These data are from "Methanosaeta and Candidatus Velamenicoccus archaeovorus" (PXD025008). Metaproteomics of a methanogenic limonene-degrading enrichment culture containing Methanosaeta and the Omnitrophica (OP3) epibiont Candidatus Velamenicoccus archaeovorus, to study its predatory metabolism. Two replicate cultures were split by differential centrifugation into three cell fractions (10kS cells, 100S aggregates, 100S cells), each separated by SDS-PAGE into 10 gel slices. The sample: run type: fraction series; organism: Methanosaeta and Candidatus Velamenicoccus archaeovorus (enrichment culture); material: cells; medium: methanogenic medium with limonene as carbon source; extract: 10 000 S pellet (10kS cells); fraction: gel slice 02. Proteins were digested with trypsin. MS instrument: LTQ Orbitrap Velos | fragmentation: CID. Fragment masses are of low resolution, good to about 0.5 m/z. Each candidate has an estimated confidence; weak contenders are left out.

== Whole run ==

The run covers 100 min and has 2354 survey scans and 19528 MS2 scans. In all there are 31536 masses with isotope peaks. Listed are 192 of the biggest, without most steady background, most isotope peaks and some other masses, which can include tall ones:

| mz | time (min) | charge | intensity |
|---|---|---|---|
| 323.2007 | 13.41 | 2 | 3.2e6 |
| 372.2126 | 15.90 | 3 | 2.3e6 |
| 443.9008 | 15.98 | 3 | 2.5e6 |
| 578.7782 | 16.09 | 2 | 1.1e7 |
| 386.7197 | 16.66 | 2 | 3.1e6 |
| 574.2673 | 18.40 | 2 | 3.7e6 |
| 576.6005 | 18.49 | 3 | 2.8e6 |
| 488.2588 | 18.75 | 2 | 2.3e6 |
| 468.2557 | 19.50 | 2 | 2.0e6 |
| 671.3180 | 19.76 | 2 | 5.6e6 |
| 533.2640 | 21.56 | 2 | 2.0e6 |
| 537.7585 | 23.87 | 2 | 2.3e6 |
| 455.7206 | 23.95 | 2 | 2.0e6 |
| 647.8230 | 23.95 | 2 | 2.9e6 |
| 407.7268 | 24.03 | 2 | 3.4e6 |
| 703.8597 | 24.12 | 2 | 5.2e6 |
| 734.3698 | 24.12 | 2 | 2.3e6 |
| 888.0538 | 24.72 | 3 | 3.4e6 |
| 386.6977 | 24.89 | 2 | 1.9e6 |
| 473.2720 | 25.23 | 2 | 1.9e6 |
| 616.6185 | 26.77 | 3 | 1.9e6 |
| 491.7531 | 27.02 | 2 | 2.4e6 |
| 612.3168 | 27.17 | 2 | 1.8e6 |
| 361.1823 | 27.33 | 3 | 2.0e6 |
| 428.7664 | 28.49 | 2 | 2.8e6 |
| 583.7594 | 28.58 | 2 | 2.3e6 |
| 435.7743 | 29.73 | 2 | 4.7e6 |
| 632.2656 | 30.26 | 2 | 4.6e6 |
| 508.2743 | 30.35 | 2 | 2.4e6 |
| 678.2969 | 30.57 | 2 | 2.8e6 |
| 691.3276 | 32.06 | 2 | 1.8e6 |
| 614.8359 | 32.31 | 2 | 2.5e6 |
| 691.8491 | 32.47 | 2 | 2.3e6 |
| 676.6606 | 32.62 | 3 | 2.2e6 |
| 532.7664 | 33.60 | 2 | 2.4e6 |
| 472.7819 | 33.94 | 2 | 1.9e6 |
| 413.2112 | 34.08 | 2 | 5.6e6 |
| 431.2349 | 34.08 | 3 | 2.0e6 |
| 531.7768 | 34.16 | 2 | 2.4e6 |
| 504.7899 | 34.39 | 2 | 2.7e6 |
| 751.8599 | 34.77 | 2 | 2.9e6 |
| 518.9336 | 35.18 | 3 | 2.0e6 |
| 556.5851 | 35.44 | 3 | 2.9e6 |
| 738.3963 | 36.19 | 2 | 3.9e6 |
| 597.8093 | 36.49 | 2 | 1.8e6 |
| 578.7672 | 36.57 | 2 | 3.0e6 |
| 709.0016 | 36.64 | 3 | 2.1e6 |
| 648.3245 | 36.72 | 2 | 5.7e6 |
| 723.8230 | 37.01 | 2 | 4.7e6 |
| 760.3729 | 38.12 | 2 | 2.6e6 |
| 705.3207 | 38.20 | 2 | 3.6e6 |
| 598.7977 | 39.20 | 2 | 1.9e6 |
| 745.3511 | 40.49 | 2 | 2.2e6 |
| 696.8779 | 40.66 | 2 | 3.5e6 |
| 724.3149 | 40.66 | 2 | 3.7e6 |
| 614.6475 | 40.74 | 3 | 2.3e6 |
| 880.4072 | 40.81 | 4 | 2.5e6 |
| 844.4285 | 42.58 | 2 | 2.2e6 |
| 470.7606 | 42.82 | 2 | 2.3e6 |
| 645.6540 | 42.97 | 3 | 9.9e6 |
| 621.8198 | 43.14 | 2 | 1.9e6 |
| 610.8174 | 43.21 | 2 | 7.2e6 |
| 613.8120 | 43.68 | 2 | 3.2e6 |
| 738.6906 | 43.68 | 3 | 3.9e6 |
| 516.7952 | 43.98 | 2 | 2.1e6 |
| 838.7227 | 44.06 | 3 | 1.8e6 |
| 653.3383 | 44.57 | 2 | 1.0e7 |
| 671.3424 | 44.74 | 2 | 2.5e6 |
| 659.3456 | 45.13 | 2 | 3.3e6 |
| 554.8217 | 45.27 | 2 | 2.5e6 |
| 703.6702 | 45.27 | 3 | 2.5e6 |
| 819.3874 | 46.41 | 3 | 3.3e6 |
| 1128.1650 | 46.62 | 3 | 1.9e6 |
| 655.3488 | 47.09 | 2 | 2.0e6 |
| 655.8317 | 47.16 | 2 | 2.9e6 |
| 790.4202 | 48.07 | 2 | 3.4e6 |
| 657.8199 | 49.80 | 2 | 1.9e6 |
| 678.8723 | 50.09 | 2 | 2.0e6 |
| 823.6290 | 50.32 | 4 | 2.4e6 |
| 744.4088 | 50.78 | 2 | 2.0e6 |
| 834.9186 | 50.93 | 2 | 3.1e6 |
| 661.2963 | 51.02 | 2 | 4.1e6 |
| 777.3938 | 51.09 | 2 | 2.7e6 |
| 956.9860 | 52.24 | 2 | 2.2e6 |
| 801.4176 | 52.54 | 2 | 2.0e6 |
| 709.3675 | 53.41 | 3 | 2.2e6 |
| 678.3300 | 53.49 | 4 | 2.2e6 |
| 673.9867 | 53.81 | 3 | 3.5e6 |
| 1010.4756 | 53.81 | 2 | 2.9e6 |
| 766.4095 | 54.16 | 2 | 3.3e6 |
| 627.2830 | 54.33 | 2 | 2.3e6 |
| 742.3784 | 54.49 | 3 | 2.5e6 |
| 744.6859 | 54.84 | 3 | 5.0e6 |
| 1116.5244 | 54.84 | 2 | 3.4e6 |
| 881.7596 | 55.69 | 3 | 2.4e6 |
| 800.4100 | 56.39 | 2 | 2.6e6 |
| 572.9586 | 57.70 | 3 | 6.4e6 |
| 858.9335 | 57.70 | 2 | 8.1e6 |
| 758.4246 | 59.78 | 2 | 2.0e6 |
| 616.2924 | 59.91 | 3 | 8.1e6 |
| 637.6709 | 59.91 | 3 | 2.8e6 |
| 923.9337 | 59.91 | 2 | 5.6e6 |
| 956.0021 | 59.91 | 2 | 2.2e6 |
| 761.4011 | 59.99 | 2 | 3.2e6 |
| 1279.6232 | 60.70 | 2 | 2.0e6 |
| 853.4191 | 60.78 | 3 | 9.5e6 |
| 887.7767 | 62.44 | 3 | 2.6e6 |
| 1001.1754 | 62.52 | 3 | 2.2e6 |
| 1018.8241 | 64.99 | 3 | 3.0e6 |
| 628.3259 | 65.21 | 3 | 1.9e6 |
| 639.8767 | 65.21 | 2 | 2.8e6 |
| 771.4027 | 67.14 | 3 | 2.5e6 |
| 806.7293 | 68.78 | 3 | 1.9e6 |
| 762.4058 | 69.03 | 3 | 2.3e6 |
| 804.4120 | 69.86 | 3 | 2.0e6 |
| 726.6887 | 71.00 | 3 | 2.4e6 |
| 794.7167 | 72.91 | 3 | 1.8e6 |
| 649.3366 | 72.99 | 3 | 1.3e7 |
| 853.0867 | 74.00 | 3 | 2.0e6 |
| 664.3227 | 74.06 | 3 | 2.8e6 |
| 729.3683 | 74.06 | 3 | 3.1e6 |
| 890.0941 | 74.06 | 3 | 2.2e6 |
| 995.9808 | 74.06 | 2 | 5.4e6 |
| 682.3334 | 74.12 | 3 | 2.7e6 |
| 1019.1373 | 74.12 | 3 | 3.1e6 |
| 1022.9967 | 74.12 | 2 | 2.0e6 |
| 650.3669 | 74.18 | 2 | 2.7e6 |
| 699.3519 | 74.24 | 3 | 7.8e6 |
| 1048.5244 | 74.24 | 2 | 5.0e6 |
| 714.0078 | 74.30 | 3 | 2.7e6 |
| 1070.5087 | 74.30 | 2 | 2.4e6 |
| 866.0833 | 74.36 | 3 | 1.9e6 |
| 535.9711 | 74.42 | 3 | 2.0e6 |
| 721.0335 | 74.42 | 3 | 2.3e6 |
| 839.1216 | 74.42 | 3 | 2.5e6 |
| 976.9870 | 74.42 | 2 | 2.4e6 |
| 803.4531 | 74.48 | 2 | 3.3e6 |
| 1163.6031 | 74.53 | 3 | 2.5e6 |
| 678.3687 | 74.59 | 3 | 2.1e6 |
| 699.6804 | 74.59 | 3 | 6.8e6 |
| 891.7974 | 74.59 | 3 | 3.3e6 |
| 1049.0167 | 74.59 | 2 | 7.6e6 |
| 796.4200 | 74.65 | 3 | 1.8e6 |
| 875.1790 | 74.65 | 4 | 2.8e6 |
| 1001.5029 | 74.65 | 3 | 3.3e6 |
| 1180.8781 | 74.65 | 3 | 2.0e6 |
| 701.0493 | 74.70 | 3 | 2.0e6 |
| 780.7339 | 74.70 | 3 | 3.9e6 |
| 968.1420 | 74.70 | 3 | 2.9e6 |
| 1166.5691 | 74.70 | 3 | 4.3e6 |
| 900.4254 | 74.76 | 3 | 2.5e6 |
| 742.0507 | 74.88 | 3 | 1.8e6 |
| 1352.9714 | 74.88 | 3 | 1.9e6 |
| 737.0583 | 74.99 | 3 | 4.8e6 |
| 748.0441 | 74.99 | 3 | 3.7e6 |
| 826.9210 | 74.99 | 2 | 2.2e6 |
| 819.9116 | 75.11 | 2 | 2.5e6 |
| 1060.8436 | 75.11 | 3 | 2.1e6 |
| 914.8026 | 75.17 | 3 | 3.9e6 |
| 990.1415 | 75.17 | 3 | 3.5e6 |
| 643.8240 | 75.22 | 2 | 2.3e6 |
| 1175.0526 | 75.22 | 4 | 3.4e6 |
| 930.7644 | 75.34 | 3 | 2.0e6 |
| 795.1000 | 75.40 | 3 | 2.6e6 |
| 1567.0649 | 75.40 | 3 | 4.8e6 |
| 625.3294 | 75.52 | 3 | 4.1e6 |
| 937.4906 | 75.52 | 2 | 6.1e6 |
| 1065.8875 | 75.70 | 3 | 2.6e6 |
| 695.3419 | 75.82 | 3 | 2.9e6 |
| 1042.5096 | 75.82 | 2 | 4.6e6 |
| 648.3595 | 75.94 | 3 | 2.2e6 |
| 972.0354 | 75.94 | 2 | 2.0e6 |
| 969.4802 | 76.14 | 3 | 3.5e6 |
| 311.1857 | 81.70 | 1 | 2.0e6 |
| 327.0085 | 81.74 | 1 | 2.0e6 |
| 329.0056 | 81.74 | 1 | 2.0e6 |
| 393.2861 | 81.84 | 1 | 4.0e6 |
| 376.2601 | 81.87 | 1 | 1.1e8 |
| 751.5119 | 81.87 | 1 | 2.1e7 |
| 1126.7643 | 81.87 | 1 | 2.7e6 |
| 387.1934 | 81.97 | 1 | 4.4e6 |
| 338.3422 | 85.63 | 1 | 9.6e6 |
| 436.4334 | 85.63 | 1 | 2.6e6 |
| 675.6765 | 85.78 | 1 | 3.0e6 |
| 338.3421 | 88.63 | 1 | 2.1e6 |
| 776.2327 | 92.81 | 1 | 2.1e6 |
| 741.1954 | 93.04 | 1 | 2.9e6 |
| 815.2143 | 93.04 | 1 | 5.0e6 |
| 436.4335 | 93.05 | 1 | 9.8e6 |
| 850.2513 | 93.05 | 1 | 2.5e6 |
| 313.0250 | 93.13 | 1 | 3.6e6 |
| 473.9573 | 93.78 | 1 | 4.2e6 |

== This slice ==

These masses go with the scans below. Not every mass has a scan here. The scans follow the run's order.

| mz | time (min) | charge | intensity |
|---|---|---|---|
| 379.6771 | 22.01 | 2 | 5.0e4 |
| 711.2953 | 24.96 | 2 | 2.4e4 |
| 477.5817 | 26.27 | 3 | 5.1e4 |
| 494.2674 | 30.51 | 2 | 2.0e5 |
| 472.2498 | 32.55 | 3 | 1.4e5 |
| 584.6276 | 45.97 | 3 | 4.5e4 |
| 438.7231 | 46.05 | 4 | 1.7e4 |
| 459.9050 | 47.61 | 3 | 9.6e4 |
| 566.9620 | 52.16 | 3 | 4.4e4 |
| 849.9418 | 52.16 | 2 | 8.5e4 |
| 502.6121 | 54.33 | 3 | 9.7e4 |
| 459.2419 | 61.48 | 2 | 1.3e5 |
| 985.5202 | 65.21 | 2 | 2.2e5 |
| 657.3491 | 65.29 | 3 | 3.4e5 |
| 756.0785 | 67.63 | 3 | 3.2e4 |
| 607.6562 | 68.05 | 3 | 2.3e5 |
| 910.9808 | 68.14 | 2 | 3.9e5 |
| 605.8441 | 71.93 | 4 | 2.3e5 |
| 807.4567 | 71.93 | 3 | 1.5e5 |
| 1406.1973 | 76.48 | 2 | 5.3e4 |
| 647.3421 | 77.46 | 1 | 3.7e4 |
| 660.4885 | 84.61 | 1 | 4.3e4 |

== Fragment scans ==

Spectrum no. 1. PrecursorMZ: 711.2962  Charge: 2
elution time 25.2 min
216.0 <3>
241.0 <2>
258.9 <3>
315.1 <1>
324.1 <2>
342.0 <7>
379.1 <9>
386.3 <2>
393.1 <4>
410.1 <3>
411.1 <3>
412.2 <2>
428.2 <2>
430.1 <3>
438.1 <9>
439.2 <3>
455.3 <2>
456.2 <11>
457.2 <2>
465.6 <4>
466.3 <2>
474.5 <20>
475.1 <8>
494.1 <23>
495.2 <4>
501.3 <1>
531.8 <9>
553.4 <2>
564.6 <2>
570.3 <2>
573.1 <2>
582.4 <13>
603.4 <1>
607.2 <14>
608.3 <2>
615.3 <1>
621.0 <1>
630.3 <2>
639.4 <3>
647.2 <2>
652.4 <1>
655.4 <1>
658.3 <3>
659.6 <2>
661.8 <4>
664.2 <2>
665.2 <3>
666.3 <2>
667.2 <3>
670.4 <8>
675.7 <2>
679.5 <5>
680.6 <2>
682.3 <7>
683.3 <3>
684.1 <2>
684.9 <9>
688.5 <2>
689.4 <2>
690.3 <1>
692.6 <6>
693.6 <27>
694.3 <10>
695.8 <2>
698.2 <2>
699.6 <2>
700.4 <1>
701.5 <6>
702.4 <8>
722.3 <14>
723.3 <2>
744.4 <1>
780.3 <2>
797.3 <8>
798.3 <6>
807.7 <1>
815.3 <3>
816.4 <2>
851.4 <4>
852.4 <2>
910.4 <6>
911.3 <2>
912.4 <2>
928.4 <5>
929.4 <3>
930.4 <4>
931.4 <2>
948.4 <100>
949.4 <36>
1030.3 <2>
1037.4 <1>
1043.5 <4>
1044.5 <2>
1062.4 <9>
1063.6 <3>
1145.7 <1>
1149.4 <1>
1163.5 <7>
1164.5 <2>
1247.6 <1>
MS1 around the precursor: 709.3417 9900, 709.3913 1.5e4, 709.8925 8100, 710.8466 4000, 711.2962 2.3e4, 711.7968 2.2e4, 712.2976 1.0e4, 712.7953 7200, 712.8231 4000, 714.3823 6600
Ions assigned: 379.1 y3 +GM[Oxidation]R; 494.1 y4 +D; 607.2 y5 +I; 722.3 y6 +D; 851.4 y7 +E; 948.4 y8 +P; 474.5 y8²⁺; 1062.4 y9 +N; 531.8 y9²⁺; 1163.5 y10 +T; 582.4 y10²⁺; 815.3 b7; 928.4 b8 +I; 1043.5 b9 +D; 930.4 y8-H2O; 241.0 b2-H2O; 342.0 b3-H2O; 456.2 b4-H2O; 682.3 b6-H2O; 797.3 b7-H2O; 910.4 b8-H2O; 702.4 prec-H2O²⁺; 495.2 y4 isotope; 608.3 y5 isotope; 723.3 y6 isotope; 816.4 b7 isotope; 852.4 y7 isotope; 929.4 b8 isotope; 949.4 y8 isotope; 1063.6 y9 isotope; 1164.5 y10 isotope
Candidates:
1. EETNPEDIDGM[Oxidation]R, 99%

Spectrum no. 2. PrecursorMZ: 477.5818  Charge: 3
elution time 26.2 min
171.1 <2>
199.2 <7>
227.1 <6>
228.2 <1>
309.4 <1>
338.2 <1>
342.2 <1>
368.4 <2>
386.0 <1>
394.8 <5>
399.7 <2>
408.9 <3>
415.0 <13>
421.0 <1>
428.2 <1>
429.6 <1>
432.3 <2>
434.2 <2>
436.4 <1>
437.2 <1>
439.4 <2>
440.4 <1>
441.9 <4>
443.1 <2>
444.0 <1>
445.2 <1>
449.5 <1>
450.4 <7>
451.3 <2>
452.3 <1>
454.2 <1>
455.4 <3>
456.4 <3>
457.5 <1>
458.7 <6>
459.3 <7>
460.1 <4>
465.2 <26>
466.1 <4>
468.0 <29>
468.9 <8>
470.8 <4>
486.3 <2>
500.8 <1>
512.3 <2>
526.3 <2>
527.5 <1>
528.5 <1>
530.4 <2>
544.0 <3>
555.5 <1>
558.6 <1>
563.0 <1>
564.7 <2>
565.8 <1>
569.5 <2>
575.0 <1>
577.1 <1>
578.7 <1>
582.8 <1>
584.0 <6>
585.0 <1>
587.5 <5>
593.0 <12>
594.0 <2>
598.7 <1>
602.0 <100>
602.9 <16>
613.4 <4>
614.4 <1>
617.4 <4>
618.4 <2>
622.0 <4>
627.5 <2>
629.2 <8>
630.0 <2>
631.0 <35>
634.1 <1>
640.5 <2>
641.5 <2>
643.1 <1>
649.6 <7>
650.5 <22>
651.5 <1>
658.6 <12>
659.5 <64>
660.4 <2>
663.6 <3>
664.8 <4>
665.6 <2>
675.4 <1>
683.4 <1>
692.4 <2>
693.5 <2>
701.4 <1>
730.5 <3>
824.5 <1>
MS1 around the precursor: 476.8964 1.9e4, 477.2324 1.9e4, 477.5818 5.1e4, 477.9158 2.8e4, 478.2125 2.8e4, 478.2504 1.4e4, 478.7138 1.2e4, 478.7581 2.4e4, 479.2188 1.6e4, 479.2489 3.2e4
Ions assigned: 617.4 y5; 730.5 y6 +I; 544.0 y9²⁺ +EVQ; 587.5 y10²⁺ +S; 631.0 y11²⁺ +S; 659.5 y12²⁺ +G; 171.1 b2 +IG; 415.0 y11-H2O³⁺; 650.5 y12-H2O²⁺; 618.4 y5 isotope
Candidates:
1. IGSSEVQISVM[Oxidation]HK, 99%

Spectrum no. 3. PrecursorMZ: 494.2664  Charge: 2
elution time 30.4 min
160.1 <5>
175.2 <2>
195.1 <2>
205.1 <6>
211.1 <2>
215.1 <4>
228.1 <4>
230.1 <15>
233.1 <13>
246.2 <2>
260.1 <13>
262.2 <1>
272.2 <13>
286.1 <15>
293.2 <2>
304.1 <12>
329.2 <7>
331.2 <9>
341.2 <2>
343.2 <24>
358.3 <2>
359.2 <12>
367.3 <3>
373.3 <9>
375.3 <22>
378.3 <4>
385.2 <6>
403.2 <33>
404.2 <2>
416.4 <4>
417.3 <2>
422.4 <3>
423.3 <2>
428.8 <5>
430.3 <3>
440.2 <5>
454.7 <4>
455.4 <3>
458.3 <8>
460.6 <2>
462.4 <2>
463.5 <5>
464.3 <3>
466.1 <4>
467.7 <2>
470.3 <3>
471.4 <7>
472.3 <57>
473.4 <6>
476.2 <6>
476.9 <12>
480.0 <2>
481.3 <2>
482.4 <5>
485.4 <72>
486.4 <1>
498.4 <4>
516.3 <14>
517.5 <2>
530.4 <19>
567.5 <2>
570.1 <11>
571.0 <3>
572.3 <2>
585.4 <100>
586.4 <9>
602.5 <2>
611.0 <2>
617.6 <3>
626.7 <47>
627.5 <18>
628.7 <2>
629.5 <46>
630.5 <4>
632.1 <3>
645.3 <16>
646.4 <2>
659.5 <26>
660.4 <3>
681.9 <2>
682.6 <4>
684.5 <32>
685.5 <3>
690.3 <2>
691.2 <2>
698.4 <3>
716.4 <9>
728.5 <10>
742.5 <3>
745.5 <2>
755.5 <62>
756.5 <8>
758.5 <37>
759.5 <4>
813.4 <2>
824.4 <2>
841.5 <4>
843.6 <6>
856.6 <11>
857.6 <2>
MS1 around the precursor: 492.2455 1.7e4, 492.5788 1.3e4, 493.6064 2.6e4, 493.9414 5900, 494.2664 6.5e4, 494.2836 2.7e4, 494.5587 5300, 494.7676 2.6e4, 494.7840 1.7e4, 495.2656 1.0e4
Ions assigned: 175.2 y1 +R; 272.2 y2 +P; 343.2 y3 +A; 472.3 y4 +E; 585.4 y5 +L; 684.5 y6 +V; 755.5 y7 +A; 856.6 y8 +T; 233.1 b2 +MT; 304.1 b3 +A; 403.2 b4 +V; 516.3 b5 +L; 645.3 b6 +E; 716.4 b7 +A; 813.4 b8 +P; 215.1 b2-H2O; 286.1 b3-H2O; 385.2 b4-H2O; 698.4 b7-H2O; 205.1 a2; 375.3 a4; 485.4 prec-H2O²⁺; 404.2 b4 isotope; 473.4 y4 isotope; 517.5 b5 isotope; 586.4 y5 isotope; 646.4 b6 isotope; 685.5 y6 isotope; 756.5 y7 isotope; 857.6 y8 isotope
Candidates:
1. MTAVLEAPR, 99%

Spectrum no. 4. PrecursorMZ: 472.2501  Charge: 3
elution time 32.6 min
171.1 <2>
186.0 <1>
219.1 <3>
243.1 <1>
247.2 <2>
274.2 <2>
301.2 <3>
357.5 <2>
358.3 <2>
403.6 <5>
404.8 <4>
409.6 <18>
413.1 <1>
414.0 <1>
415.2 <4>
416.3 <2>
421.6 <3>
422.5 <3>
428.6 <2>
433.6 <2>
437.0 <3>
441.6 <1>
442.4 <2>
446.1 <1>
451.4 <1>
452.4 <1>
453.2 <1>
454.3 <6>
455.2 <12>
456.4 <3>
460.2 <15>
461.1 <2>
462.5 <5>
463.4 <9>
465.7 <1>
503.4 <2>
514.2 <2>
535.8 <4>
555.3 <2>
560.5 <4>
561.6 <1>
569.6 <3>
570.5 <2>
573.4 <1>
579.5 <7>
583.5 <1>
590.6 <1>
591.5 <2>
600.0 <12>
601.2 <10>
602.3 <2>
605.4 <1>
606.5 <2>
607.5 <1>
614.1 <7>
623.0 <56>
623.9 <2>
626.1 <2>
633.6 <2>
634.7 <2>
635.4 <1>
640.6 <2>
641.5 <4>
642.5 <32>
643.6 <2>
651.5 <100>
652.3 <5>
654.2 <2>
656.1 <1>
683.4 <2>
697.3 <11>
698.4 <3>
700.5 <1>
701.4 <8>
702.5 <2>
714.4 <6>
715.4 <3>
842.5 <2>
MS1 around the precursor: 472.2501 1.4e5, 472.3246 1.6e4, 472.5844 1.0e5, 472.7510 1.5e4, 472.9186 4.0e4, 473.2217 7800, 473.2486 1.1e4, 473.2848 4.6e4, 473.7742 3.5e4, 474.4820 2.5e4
Against scan 2, the neutral mass is about 16.00 Da lighter. The peaks in common include scan 2's b2. Moved by the same mass, divided by the ion's charge: scan 2's y6 to 714.4, y9²⁺ to 535.8, y10²⁺ to 579.5, y11²⁺ to 623.0, y12²⁺ to 651.5.
Ions assigned: 415.2 y3 +MHK; 514.2 y4 +V; 714.4 y6 +IS; 842.5 y7 +Q; 535.8 y9²⁺ +EV; 579.5 y10²⁺ +S; 623.0 y11²⁺ +S; 651.5 y12²⁺ +G; 171.1 b2 +IG; 701.4 b7; 697.3 y6-NH3; 409.6 y11-H2O³⁺; 642.5 y12-H2O²⁺; 698.4 y6-NH3 isotope; 702.5 b7 isotope; 715.4 y6 isotope
Candidates:
1. IGSSEVQISVMHK, 99%

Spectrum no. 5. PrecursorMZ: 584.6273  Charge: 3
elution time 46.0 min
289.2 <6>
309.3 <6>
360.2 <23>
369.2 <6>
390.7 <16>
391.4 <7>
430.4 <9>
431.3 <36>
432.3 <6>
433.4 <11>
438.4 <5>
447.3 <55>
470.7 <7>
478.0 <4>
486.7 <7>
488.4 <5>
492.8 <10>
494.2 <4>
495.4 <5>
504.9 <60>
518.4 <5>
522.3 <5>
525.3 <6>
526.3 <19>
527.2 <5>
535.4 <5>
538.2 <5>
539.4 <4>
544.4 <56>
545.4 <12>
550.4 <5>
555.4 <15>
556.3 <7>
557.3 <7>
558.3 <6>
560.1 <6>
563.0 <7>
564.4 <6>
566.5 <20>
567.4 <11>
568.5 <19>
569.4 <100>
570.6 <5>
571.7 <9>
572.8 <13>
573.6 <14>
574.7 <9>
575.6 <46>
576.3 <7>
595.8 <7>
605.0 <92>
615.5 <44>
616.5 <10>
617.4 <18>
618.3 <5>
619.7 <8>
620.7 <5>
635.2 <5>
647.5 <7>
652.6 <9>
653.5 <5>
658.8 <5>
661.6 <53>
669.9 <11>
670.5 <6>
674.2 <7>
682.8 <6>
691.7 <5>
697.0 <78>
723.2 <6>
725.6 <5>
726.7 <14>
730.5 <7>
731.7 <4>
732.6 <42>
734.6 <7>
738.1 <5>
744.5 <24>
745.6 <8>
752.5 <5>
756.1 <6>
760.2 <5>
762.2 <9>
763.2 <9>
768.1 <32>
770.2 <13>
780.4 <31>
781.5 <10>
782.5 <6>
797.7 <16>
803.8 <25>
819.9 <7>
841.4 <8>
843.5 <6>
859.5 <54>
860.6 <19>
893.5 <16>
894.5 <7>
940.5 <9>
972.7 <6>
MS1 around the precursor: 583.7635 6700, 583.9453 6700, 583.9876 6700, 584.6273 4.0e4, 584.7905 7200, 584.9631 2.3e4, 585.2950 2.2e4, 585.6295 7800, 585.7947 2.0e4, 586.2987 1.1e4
Ions assigned: 289.2 y3 +AAK; 360.2 y4 +A; 431.3 y5 +A; 544.4 y6 +I; 615.5 y7 +A; 744.5 y8 +E; 859.5 y9 +D; 430.4 y9²⁺; 568.5 y11²⁺ +YL; 488.4 b4; 617.4 b5 +E; 780.4 b6 +Y; 390.7 b6²⁺; 893.5 b7 +L; 447.3 b7²⁺; 504.9 b8²⁺ +D; 569.4 b9²⁺ +E; 605.0 b10²⁺ +A; 661.6 b11²⁺ +I; 697.0 b12²⁺ +A; 732.6 b13²⁺ +A; 768.1 b14²⁺ +A; 803.8 b15²⁺ +A; 652.6 b11-H2O²⁺; 432.3 y5 isotope; 545.4 y6 isotope; 616.5 y7 isotope; 618.3 b5 isotope; 745.6 y8 isotope; 781.5 b6 isotope; 860.6 y9 isotope; 894.5 b7 isotope
Candidates:
1. HHNVEYLDEAIAAAAK, 99%

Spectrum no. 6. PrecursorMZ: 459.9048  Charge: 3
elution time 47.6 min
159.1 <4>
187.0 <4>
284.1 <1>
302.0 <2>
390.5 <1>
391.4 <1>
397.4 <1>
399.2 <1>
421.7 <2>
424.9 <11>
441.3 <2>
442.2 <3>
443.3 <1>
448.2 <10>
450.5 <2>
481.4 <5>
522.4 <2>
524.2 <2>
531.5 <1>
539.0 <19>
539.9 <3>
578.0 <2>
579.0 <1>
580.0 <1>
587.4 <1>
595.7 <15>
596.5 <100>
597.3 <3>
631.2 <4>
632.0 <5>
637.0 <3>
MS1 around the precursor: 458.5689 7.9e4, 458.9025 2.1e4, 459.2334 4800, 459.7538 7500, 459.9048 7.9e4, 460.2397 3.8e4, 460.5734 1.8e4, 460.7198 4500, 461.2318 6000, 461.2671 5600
Ions assigned: 424.9 y7²⁺; 481.4 y8²⁺ +I; 539.0 y9²⁺ +D; 596.5 y10²⁺ +D; 632.0 y11²⁺ +A; 187.0 b2 +DA; 302.0 b3 +D; 159.1 a2
Candidates:
1. DADDIFVGEIRK, 90%

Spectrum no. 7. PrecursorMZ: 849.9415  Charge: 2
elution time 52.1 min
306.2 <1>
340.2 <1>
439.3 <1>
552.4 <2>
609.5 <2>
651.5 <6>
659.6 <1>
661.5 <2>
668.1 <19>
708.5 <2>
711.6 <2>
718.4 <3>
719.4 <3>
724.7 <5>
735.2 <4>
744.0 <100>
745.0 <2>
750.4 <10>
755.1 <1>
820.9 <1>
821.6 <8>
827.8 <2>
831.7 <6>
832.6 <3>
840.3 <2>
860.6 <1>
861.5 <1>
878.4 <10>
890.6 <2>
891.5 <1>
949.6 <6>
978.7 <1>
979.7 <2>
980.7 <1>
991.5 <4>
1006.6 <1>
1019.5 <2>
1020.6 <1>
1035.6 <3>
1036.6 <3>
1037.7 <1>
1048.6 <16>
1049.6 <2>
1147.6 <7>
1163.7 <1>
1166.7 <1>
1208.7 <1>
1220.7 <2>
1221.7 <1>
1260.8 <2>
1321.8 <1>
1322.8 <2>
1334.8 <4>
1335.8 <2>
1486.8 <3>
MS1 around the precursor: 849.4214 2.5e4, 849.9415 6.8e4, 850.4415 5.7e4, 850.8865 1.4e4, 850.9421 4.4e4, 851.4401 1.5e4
Ions assigned: 306.2 y2 +MR; 750.4 y6; 878.4 y7 +Q; 991.5 y8 +I; 1048.6 y9 +G; 1147.6 y10 +V; 1486.8 y13 +PEI; 744.0 y13²⁺; 439.3 b4; 552.4 b5 +I; 651.5 b6 +V; 708.5 b7 +G; 821.6 b8 +I; 949.6 b9 +Q; 1006.6 b10 +G; 1049.6 y9 isotope
Candidates:
1. IVPEIVGIQGEEEMR, 99%

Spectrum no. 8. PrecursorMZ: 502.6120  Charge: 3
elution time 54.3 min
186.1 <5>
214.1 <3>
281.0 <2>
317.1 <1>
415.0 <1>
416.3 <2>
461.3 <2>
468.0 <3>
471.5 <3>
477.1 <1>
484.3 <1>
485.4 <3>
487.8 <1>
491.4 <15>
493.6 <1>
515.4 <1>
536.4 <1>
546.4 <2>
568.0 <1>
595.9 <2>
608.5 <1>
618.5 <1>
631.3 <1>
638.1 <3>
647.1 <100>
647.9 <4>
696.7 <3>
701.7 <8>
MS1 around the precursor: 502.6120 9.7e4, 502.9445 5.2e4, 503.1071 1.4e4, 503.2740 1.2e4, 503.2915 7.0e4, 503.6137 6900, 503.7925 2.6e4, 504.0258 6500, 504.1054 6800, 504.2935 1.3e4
Ions assigned: 647.1 y11²⁺; 696.7 y12²⁺ +V; 214.1 b2 +NV; 485.4 b5 +GTI; 638.1 y11-H2O²⁺; 186.1 a2
Candidates:
1. NVGTIEFLLDKEK, 99%

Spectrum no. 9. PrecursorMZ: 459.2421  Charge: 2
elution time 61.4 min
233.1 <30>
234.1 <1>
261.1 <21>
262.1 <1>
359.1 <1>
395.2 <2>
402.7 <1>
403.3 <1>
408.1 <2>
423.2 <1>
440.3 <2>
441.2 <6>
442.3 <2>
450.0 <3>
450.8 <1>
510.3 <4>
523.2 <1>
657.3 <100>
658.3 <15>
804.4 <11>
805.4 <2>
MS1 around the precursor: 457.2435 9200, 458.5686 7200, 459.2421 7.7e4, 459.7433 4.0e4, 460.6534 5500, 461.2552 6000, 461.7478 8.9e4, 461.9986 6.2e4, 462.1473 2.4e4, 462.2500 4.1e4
Ions assigned: 395.2 y3 +TFK; 510.3 y4 +D; 657.3 y5 +F; 804.4 y6 +F; 261.1 b2 +LF; 523.2 b4 +FD; 233.1 a2; 658.3 y5 isotope; 805.4 y6 isotope
Candidates:
1. LFFDTFK, 99%

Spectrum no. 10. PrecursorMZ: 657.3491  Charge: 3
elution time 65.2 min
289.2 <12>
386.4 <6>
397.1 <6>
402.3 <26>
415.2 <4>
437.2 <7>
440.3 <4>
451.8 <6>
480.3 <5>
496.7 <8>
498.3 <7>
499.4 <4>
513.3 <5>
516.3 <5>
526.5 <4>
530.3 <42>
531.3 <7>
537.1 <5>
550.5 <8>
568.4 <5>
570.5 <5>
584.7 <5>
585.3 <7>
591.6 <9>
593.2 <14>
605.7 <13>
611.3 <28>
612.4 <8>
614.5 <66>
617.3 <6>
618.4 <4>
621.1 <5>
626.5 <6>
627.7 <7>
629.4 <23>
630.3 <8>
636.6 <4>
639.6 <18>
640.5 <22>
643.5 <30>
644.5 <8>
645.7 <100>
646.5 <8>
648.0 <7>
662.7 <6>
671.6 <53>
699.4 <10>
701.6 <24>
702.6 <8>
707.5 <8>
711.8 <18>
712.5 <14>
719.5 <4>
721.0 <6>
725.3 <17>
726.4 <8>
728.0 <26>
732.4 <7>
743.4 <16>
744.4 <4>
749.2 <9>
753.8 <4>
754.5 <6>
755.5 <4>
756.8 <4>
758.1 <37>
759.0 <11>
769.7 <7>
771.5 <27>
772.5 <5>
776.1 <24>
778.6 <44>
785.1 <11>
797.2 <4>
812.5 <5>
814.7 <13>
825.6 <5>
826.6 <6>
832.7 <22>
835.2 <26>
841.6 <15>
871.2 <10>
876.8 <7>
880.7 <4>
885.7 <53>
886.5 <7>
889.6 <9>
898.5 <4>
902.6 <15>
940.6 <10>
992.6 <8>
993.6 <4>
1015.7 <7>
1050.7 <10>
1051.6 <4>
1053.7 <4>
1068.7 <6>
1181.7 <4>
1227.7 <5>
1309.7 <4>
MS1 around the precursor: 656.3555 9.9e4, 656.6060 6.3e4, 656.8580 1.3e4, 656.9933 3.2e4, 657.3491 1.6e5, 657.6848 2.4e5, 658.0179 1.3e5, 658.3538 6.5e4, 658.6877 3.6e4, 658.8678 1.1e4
Ions assigned: 289.2 y2 +NR; 402.3 y3 +L; 530.3 y4 +Q; 643.5 y5 +L; 771.5 y6 +Q; 902.6 y7 +M; 1015.7 y8 +L; 1227.7 y10 +PD; 614.5 y10²⁺; 671.6 y11²⁺ +N; 728.0 y12²⁺ +I; 778.6 y13²⁺ +T; 835.2 y14²⁺ +I; 885.7 y15²⁺ +T; 415.2 b4; 516.3 b5 +T; 629.4 b6 +I; 743.4 b7 +N; 1068.7 b10 +PDL; 721.0 b13²⁺ +MQL; 785.1 b14²⁺ +Q; 841.6 b15²⁺ +L; 898.5 b16²⁺ +N; 498.3 b5-H2O; 611.3 b6-H2O; 591.6 b11-H2O²⁺; 1309.7 b12-H2O; 776.1 b14-H2O²⁺; 832.7 b15-H2O²⁺; 889.6 b16-H2O²⁺; 531.3 y4 isotope; 612.4 b6-H2O isotope; 630.3 b6 isotope; 644.5 y5 isotope; 744.4 b7 isotope; 772.5 y6 isotope
Candidates:
1. AETITINPDLMQLQLNR, 99%

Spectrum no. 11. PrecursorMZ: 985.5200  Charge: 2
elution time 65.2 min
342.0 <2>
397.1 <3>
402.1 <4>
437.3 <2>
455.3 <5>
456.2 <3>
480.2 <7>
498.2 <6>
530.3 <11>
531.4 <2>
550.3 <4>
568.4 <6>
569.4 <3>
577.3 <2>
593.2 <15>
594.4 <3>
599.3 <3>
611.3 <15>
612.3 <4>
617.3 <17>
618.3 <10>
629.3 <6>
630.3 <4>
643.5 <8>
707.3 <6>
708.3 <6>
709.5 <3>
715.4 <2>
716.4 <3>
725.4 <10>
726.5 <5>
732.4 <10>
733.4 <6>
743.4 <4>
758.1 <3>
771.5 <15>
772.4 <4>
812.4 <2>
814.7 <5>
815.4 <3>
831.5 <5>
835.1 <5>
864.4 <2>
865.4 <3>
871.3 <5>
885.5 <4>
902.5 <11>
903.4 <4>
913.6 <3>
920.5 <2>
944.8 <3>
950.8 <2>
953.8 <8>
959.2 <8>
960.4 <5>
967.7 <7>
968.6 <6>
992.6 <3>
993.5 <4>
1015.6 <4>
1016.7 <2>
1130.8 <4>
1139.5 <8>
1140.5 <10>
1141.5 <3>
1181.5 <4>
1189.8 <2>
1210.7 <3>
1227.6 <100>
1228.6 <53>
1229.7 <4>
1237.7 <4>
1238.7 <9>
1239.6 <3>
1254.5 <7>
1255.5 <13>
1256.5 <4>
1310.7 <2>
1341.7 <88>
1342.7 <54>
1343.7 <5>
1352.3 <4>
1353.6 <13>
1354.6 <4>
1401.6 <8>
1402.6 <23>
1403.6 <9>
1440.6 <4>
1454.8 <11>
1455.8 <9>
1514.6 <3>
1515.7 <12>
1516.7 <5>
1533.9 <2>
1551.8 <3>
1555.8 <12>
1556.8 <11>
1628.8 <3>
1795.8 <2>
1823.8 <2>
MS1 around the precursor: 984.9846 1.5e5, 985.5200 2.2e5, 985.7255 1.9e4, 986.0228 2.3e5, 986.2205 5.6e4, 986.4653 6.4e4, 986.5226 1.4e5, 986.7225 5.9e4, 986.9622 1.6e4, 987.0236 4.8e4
The same neutral mass as scan 10, at another charge and at about the same time. Recurring here: scan 10's y3, y4, y5, y6, y7, y8, y10 and y14²⁺.
Ions assigned: 402.1 y3 +LNR; 530.3 y4 +Q; 643.5 y5 +L; 771.5 y6 +Q; 902.5 y7 +M; 1015.6 y8 +L; 1227.6 y10 +PD; 1341.7 y11 +N; 1454.8 y12 +I; 1555.8 y13 +T; 835.1 y14²⁺ +I; 629.3 b6; 743.4 b7 +N; 1210.7 y10-NH3; 498.2 b5-H2O; 611.3 b6-H2O; 725.4 b7-H2O; 1181.5 b11-H2O; 1310.7 b12-NH3; 1551.8 b14-NH3; 715.4 a7; 531.4 y4 isotope; 772.4 y6 isotope; 903.4 y7 isotope; 1016.7 y8 isotope; 1228.6 y10 isotope; 1342.7 y11 isotope; 1455.8 y12 isotope; 1556.8 y13 isotope
Candidates:
1. AETITINPDLMQLQLNR, 99%

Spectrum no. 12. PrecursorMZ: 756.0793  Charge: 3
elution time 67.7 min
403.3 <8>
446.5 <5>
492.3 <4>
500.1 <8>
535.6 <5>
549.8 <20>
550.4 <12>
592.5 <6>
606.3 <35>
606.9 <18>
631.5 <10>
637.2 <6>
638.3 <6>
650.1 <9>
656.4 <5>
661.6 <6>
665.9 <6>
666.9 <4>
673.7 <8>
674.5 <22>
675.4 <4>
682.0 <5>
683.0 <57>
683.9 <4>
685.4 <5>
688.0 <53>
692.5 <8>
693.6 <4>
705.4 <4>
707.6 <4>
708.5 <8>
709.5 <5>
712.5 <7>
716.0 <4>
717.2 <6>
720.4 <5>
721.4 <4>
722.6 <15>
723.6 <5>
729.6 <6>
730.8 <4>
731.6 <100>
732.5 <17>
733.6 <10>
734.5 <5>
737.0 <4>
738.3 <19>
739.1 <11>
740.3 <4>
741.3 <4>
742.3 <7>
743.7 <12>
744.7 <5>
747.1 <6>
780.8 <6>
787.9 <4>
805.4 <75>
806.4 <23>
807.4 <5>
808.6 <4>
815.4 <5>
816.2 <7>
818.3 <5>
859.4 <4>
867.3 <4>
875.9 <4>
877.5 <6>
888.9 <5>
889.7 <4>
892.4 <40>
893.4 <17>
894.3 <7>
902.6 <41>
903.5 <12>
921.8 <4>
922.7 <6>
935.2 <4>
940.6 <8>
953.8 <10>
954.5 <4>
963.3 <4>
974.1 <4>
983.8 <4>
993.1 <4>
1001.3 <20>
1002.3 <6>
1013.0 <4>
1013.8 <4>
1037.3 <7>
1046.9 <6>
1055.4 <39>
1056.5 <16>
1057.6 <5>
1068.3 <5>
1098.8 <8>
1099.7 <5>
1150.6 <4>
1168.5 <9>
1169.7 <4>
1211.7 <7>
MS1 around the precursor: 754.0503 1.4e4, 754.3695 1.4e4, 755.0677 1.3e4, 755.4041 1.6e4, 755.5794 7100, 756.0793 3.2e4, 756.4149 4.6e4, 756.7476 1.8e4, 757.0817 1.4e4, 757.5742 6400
Ions assigned: 805.4 y7; 403.3 y7²⁺; 892.4 y8 +S; 1055.4 y9 +Y; 1168.5 y10 +L; 683.0 y12²⁺ +PV; 692.5 b6; 902.6 b8 +PI; 1098.8 b10 +PV; 549.8 b10²⁺; 1211.7 b11 +L; 606.3 b11²⁺; 688.0 b12²⁺ +Y; 731.6 b13²⁺ +S; 953.8 b17²⁺; 722.6 b13-H2O²⁺; 693.6 b6 isotope; 806.4 y7 isotope; 893.4 y8 isotope; 903.5 b8 isotope; 1056.5 y9 isotope; 1099.7 b10 isotope; 1169.7 y10 isotope
Candidates:
1. IQVTHLPIPVLYSPAFEGER, 99%

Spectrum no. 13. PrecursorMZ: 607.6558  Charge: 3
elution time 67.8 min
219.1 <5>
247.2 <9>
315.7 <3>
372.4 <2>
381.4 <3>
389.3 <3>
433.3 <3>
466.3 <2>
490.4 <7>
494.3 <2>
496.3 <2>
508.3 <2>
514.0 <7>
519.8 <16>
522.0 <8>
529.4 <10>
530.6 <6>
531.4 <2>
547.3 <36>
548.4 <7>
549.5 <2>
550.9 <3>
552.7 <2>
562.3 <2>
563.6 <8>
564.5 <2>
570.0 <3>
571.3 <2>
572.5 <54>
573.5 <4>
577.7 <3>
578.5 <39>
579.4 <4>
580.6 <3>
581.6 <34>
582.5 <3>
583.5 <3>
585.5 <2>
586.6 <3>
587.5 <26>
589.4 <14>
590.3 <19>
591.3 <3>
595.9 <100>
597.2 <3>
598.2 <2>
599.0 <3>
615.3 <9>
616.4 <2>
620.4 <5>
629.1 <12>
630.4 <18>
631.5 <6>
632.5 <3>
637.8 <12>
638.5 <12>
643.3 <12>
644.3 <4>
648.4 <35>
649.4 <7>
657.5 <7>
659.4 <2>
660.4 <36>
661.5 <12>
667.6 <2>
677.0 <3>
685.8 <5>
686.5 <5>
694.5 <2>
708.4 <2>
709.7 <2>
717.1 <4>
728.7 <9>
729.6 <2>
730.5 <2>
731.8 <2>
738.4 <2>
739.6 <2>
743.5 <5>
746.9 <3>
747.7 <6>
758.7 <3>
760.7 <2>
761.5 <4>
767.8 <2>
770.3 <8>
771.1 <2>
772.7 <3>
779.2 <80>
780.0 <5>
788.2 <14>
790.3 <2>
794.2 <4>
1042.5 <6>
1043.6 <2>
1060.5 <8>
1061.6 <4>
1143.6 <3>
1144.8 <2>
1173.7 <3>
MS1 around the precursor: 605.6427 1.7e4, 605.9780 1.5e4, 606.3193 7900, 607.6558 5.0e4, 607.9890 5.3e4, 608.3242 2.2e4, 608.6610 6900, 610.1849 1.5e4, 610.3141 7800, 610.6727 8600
Ions assigned: 389.3 y3 +TLR; 490.4 y4 +T; 648.4 y6 +TG; 761.5 y7 +L; 581.6 y11²⁺; 788.2 y14²⁺ +WNI; 247.2 b2 +FV; 433.3 b3 +W; 660.4 b5 +NI; 1060.5 b9; 1173.7 b10 +L; 587.5 b10²⁺; 630.4 y6-H2O; 743.5 y7-H2O; 572.5 y11-H2O²⁺; 779.2 y14-H2O²⁺; 643.3 b5-NH3; 578.5 b10-H2O²⁺; 529.4 y5-H2O or b4-H2O; 547.3 y5 or b4; 629.1 b11-H2O²⁺ or y12-H2O²⁺; 637.8 y12²⁺ or b11²⁺; 644.3 b5-NH3 isotope; 649.4 y6 isotope; 661.5 b5 isotope; 1061.6 b9 isotope
Candidates:
1. FVWNIPDSTLTGTTLR, 99%

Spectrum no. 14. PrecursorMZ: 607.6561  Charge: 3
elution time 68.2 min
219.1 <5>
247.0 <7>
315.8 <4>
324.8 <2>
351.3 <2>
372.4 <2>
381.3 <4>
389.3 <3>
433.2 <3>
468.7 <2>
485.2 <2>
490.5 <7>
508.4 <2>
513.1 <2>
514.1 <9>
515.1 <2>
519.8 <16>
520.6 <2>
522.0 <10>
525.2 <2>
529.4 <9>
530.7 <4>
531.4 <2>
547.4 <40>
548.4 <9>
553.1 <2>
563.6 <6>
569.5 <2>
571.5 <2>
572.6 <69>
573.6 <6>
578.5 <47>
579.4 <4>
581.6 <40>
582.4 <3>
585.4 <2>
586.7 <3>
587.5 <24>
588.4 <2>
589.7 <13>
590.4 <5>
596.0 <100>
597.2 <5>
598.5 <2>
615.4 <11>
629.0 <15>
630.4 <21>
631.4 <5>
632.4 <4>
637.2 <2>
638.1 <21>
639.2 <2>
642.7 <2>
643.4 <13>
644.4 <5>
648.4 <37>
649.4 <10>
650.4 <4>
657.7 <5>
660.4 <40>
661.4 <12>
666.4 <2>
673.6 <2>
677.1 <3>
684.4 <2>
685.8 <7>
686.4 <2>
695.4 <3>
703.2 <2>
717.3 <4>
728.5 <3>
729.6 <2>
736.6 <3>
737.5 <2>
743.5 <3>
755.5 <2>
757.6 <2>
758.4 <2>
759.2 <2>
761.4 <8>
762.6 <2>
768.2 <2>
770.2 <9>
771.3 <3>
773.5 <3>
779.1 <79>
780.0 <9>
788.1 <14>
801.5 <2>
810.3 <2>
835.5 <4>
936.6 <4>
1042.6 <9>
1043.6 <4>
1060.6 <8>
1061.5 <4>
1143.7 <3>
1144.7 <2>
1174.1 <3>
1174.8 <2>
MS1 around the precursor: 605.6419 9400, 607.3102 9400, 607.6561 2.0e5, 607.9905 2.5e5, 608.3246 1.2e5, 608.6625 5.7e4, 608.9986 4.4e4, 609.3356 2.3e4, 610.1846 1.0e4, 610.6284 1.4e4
The same precursor as scan 13 and at about the same time. Recurring here: that scan's b9, b10²⁺, y3, y4, y6, y7, y11²⁺ and y14²⁺.
Ions assigned: 389.3 y3 +TLR; 490.5 y4 +T; 547.4 y5 +G; 648.4 y6 +T; 761.4 y7 +L; 581.6 y11²⁺; 788.1 y14²⁺ +WNI; 433.2 b3 +FVW; 660.4 b5 +NI; 1060.6 b9; 587.5 b10²⁺ +L; 630.4 y6-H2O; 743.5 y7-H2O; 572.6 y11-H2O²⁺; 779.1 y14-H2O²⁺; 643.4 b5-NH3; 1042.6 b9-H2O; 522.0 b9-H2O²⁺; 578.5 b10-H2O²⁺; 529.4 y5-H2O or b4-H2O; 629.0 b11-H2O²⁺ or y12-H2O²⁺; 638.1 y12²⁺ or b11²⁺; 548.4 y5 isotope; 644.4 b5-NH3 isotope; 649.4 y6 isotope; 661.4 b5 isotope; 762.6 y7 isotope; 1043.6 b9-H2O isotope; 1061.5 b9 isotope
Candidates:
1. FVWNIPDSTLTGTTLR, 99%

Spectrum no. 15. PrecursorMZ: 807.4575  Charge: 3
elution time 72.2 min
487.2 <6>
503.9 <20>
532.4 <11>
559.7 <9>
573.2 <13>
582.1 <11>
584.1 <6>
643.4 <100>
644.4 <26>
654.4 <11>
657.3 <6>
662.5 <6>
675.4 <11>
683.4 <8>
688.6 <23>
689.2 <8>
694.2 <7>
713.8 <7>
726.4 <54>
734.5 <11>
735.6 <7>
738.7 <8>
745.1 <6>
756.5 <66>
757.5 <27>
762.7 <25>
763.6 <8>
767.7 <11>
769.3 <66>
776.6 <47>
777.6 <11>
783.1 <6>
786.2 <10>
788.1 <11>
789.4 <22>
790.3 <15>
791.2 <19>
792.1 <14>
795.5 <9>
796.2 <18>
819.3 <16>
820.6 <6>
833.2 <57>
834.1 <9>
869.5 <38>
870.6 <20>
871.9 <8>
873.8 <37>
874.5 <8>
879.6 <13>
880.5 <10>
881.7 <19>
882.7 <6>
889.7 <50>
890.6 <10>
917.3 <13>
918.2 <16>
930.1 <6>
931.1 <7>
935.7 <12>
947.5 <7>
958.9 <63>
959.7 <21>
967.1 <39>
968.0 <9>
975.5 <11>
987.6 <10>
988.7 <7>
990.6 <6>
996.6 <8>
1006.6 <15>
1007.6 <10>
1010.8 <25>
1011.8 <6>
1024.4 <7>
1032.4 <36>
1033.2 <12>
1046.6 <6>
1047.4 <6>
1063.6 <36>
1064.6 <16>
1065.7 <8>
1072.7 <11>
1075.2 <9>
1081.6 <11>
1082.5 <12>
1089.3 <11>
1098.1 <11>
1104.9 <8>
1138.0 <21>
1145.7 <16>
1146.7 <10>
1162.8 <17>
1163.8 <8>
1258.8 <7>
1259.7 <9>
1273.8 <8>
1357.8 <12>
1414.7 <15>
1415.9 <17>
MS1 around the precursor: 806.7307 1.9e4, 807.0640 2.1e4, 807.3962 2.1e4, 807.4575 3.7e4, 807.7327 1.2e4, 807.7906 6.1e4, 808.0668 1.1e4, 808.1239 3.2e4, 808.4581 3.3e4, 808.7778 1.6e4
Ions assigned: 643.4 y7; 756.5 y8 +I; 869.5 y9 +L; 1006.6 y10 +H; 1063.6 y11 +G; 532.4 y11²⁺; 1162.8 y12 +V; 582.1 y12²⁺; 745.1 y15²⁺ +NVI; 873.8 y17²⁺ +KE; 930.1 y18²⁺ +L; 958.9 y19²⁺ +G; 1032.4 y20²⁺ +F; 726.4 y21³⁺ +L; 769.3 y22³⁺ +E; 675.4 b6; 1046.6 b9 +KEN; 1145.7 b10 +V; 1357.8 b12 +IV; 1414.7 b13 +G; 776.6 b14²⁺ +H; 833.2 b15²⁺ +L; 889.7 b16²⁺ +I; 1138.0 b22²⁺; 487.2 b4-H2O; 657.3 b6-H2O; 644.4 y7 isotope; 757.5 y8 isotope; 870.6 y9 isotope; 1007.6 y10 isotope; 1064.6 y11 isotope; 1146.7 b10 isotope; 1163.8 y12 isotope
Candidates:
1. DELFGLKENVIVGHLIPAGTGLK, 99%

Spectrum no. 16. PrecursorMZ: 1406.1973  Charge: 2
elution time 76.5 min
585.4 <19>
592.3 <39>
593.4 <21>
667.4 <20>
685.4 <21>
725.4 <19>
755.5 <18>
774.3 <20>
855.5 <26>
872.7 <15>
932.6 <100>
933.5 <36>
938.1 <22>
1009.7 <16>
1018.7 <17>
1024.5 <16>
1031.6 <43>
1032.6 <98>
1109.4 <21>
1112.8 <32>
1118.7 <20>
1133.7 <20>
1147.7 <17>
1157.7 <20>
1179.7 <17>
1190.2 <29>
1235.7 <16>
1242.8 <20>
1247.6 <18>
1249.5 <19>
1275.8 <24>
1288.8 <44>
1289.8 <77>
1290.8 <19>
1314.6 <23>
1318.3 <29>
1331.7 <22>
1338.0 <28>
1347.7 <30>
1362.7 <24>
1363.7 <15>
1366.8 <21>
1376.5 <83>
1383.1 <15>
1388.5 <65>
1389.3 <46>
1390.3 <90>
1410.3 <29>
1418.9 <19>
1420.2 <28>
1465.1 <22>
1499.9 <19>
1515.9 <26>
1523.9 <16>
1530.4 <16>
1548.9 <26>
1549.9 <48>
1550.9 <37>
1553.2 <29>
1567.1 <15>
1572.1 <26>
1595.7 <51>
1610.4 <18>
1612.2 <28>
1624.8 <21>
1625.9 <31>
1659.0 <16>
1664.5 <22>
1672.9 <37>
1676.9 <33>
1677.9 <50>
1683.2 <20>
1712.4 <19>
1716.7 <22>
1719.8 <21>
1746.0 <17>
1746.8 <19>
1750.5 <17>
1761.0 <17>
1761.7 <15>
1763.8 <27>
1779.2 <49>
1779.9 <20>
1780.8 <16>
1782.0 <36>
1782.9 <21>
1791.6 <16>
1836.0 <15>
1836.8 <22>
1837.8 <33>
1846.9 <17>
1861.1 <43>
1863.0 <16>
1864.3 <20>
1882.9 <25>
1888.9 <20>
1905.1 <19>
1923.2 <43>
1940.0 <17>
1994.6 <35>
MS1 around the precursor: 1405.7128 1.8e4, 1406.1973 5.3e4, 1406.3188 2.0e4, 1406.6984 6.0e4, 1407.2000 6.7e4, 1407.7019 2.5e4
Ions assigned: 592.3 y5; 932.6 y8 +NLL; 1031.6 y9 +V; 1288.8 y12 +SAV; 1548.9 y14 +ME; 1676.9 y16 +GA; 1523.9 b15; 685.4 b6-NH3; 1118.7 b11-NH3; 1863.0 b19-NH3; 1235.7 a13; 933.5 y8 isotope
Candidates:
1. NDVFILTSSGTGAMESAVVNLLSWGDK, 90%

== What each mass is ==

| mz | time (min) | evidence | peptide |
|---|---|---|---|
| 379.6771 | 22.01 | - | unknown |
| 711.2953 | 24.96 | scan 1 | EETNPEDIDGM[Oxidation]R |
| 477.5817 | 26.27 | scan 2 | IGSSEVQISVM[Oxidation]HK |
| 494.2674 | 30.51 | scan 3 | MTAVLEAPR |
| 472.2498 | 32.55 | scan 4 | IGSSEVQISVMHK |
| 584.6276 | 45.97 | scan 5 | HHNVEYLDEAIAAAAK |
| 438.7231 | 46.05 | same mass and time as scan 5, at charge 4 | HHNVEYLDEAIAAAAK |
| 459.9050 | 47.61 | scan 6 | DADDIFVGEIRK |
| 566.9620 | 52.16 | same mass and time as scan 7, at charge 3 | IVPEIVGIQGEEEMR |
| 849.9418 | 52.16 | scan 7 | IVPEIVGIQGEEEMR |
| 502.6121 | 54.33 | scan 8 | NVGTIEFLLDKEK |
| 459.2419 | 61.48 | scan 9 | LFFDTFK |
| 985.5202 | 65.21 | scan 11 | AETITINPDLMQLQLNR |
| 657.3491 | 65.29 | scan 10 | AETITINPDLMQLQLNR |
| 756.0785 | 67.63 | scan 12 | IQVTHLPIPVLYSPAFEGER |
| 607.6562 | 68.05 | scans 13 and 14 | FVWNIPDSTLTGTTLR |
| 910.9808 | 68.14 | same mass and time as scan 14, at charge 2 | FVWNIPDSTLTGTTLR |
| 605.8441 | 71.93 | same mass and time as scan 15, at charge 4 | DELFGLKENVIVGHLIPAGTGLK |
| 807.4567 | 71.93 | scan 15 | DELFGLKENVIVGHLIPAGTGLK |
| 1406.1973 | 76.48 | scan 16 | NDVFILTSSGTGAMESAVVNLLSWGDK |
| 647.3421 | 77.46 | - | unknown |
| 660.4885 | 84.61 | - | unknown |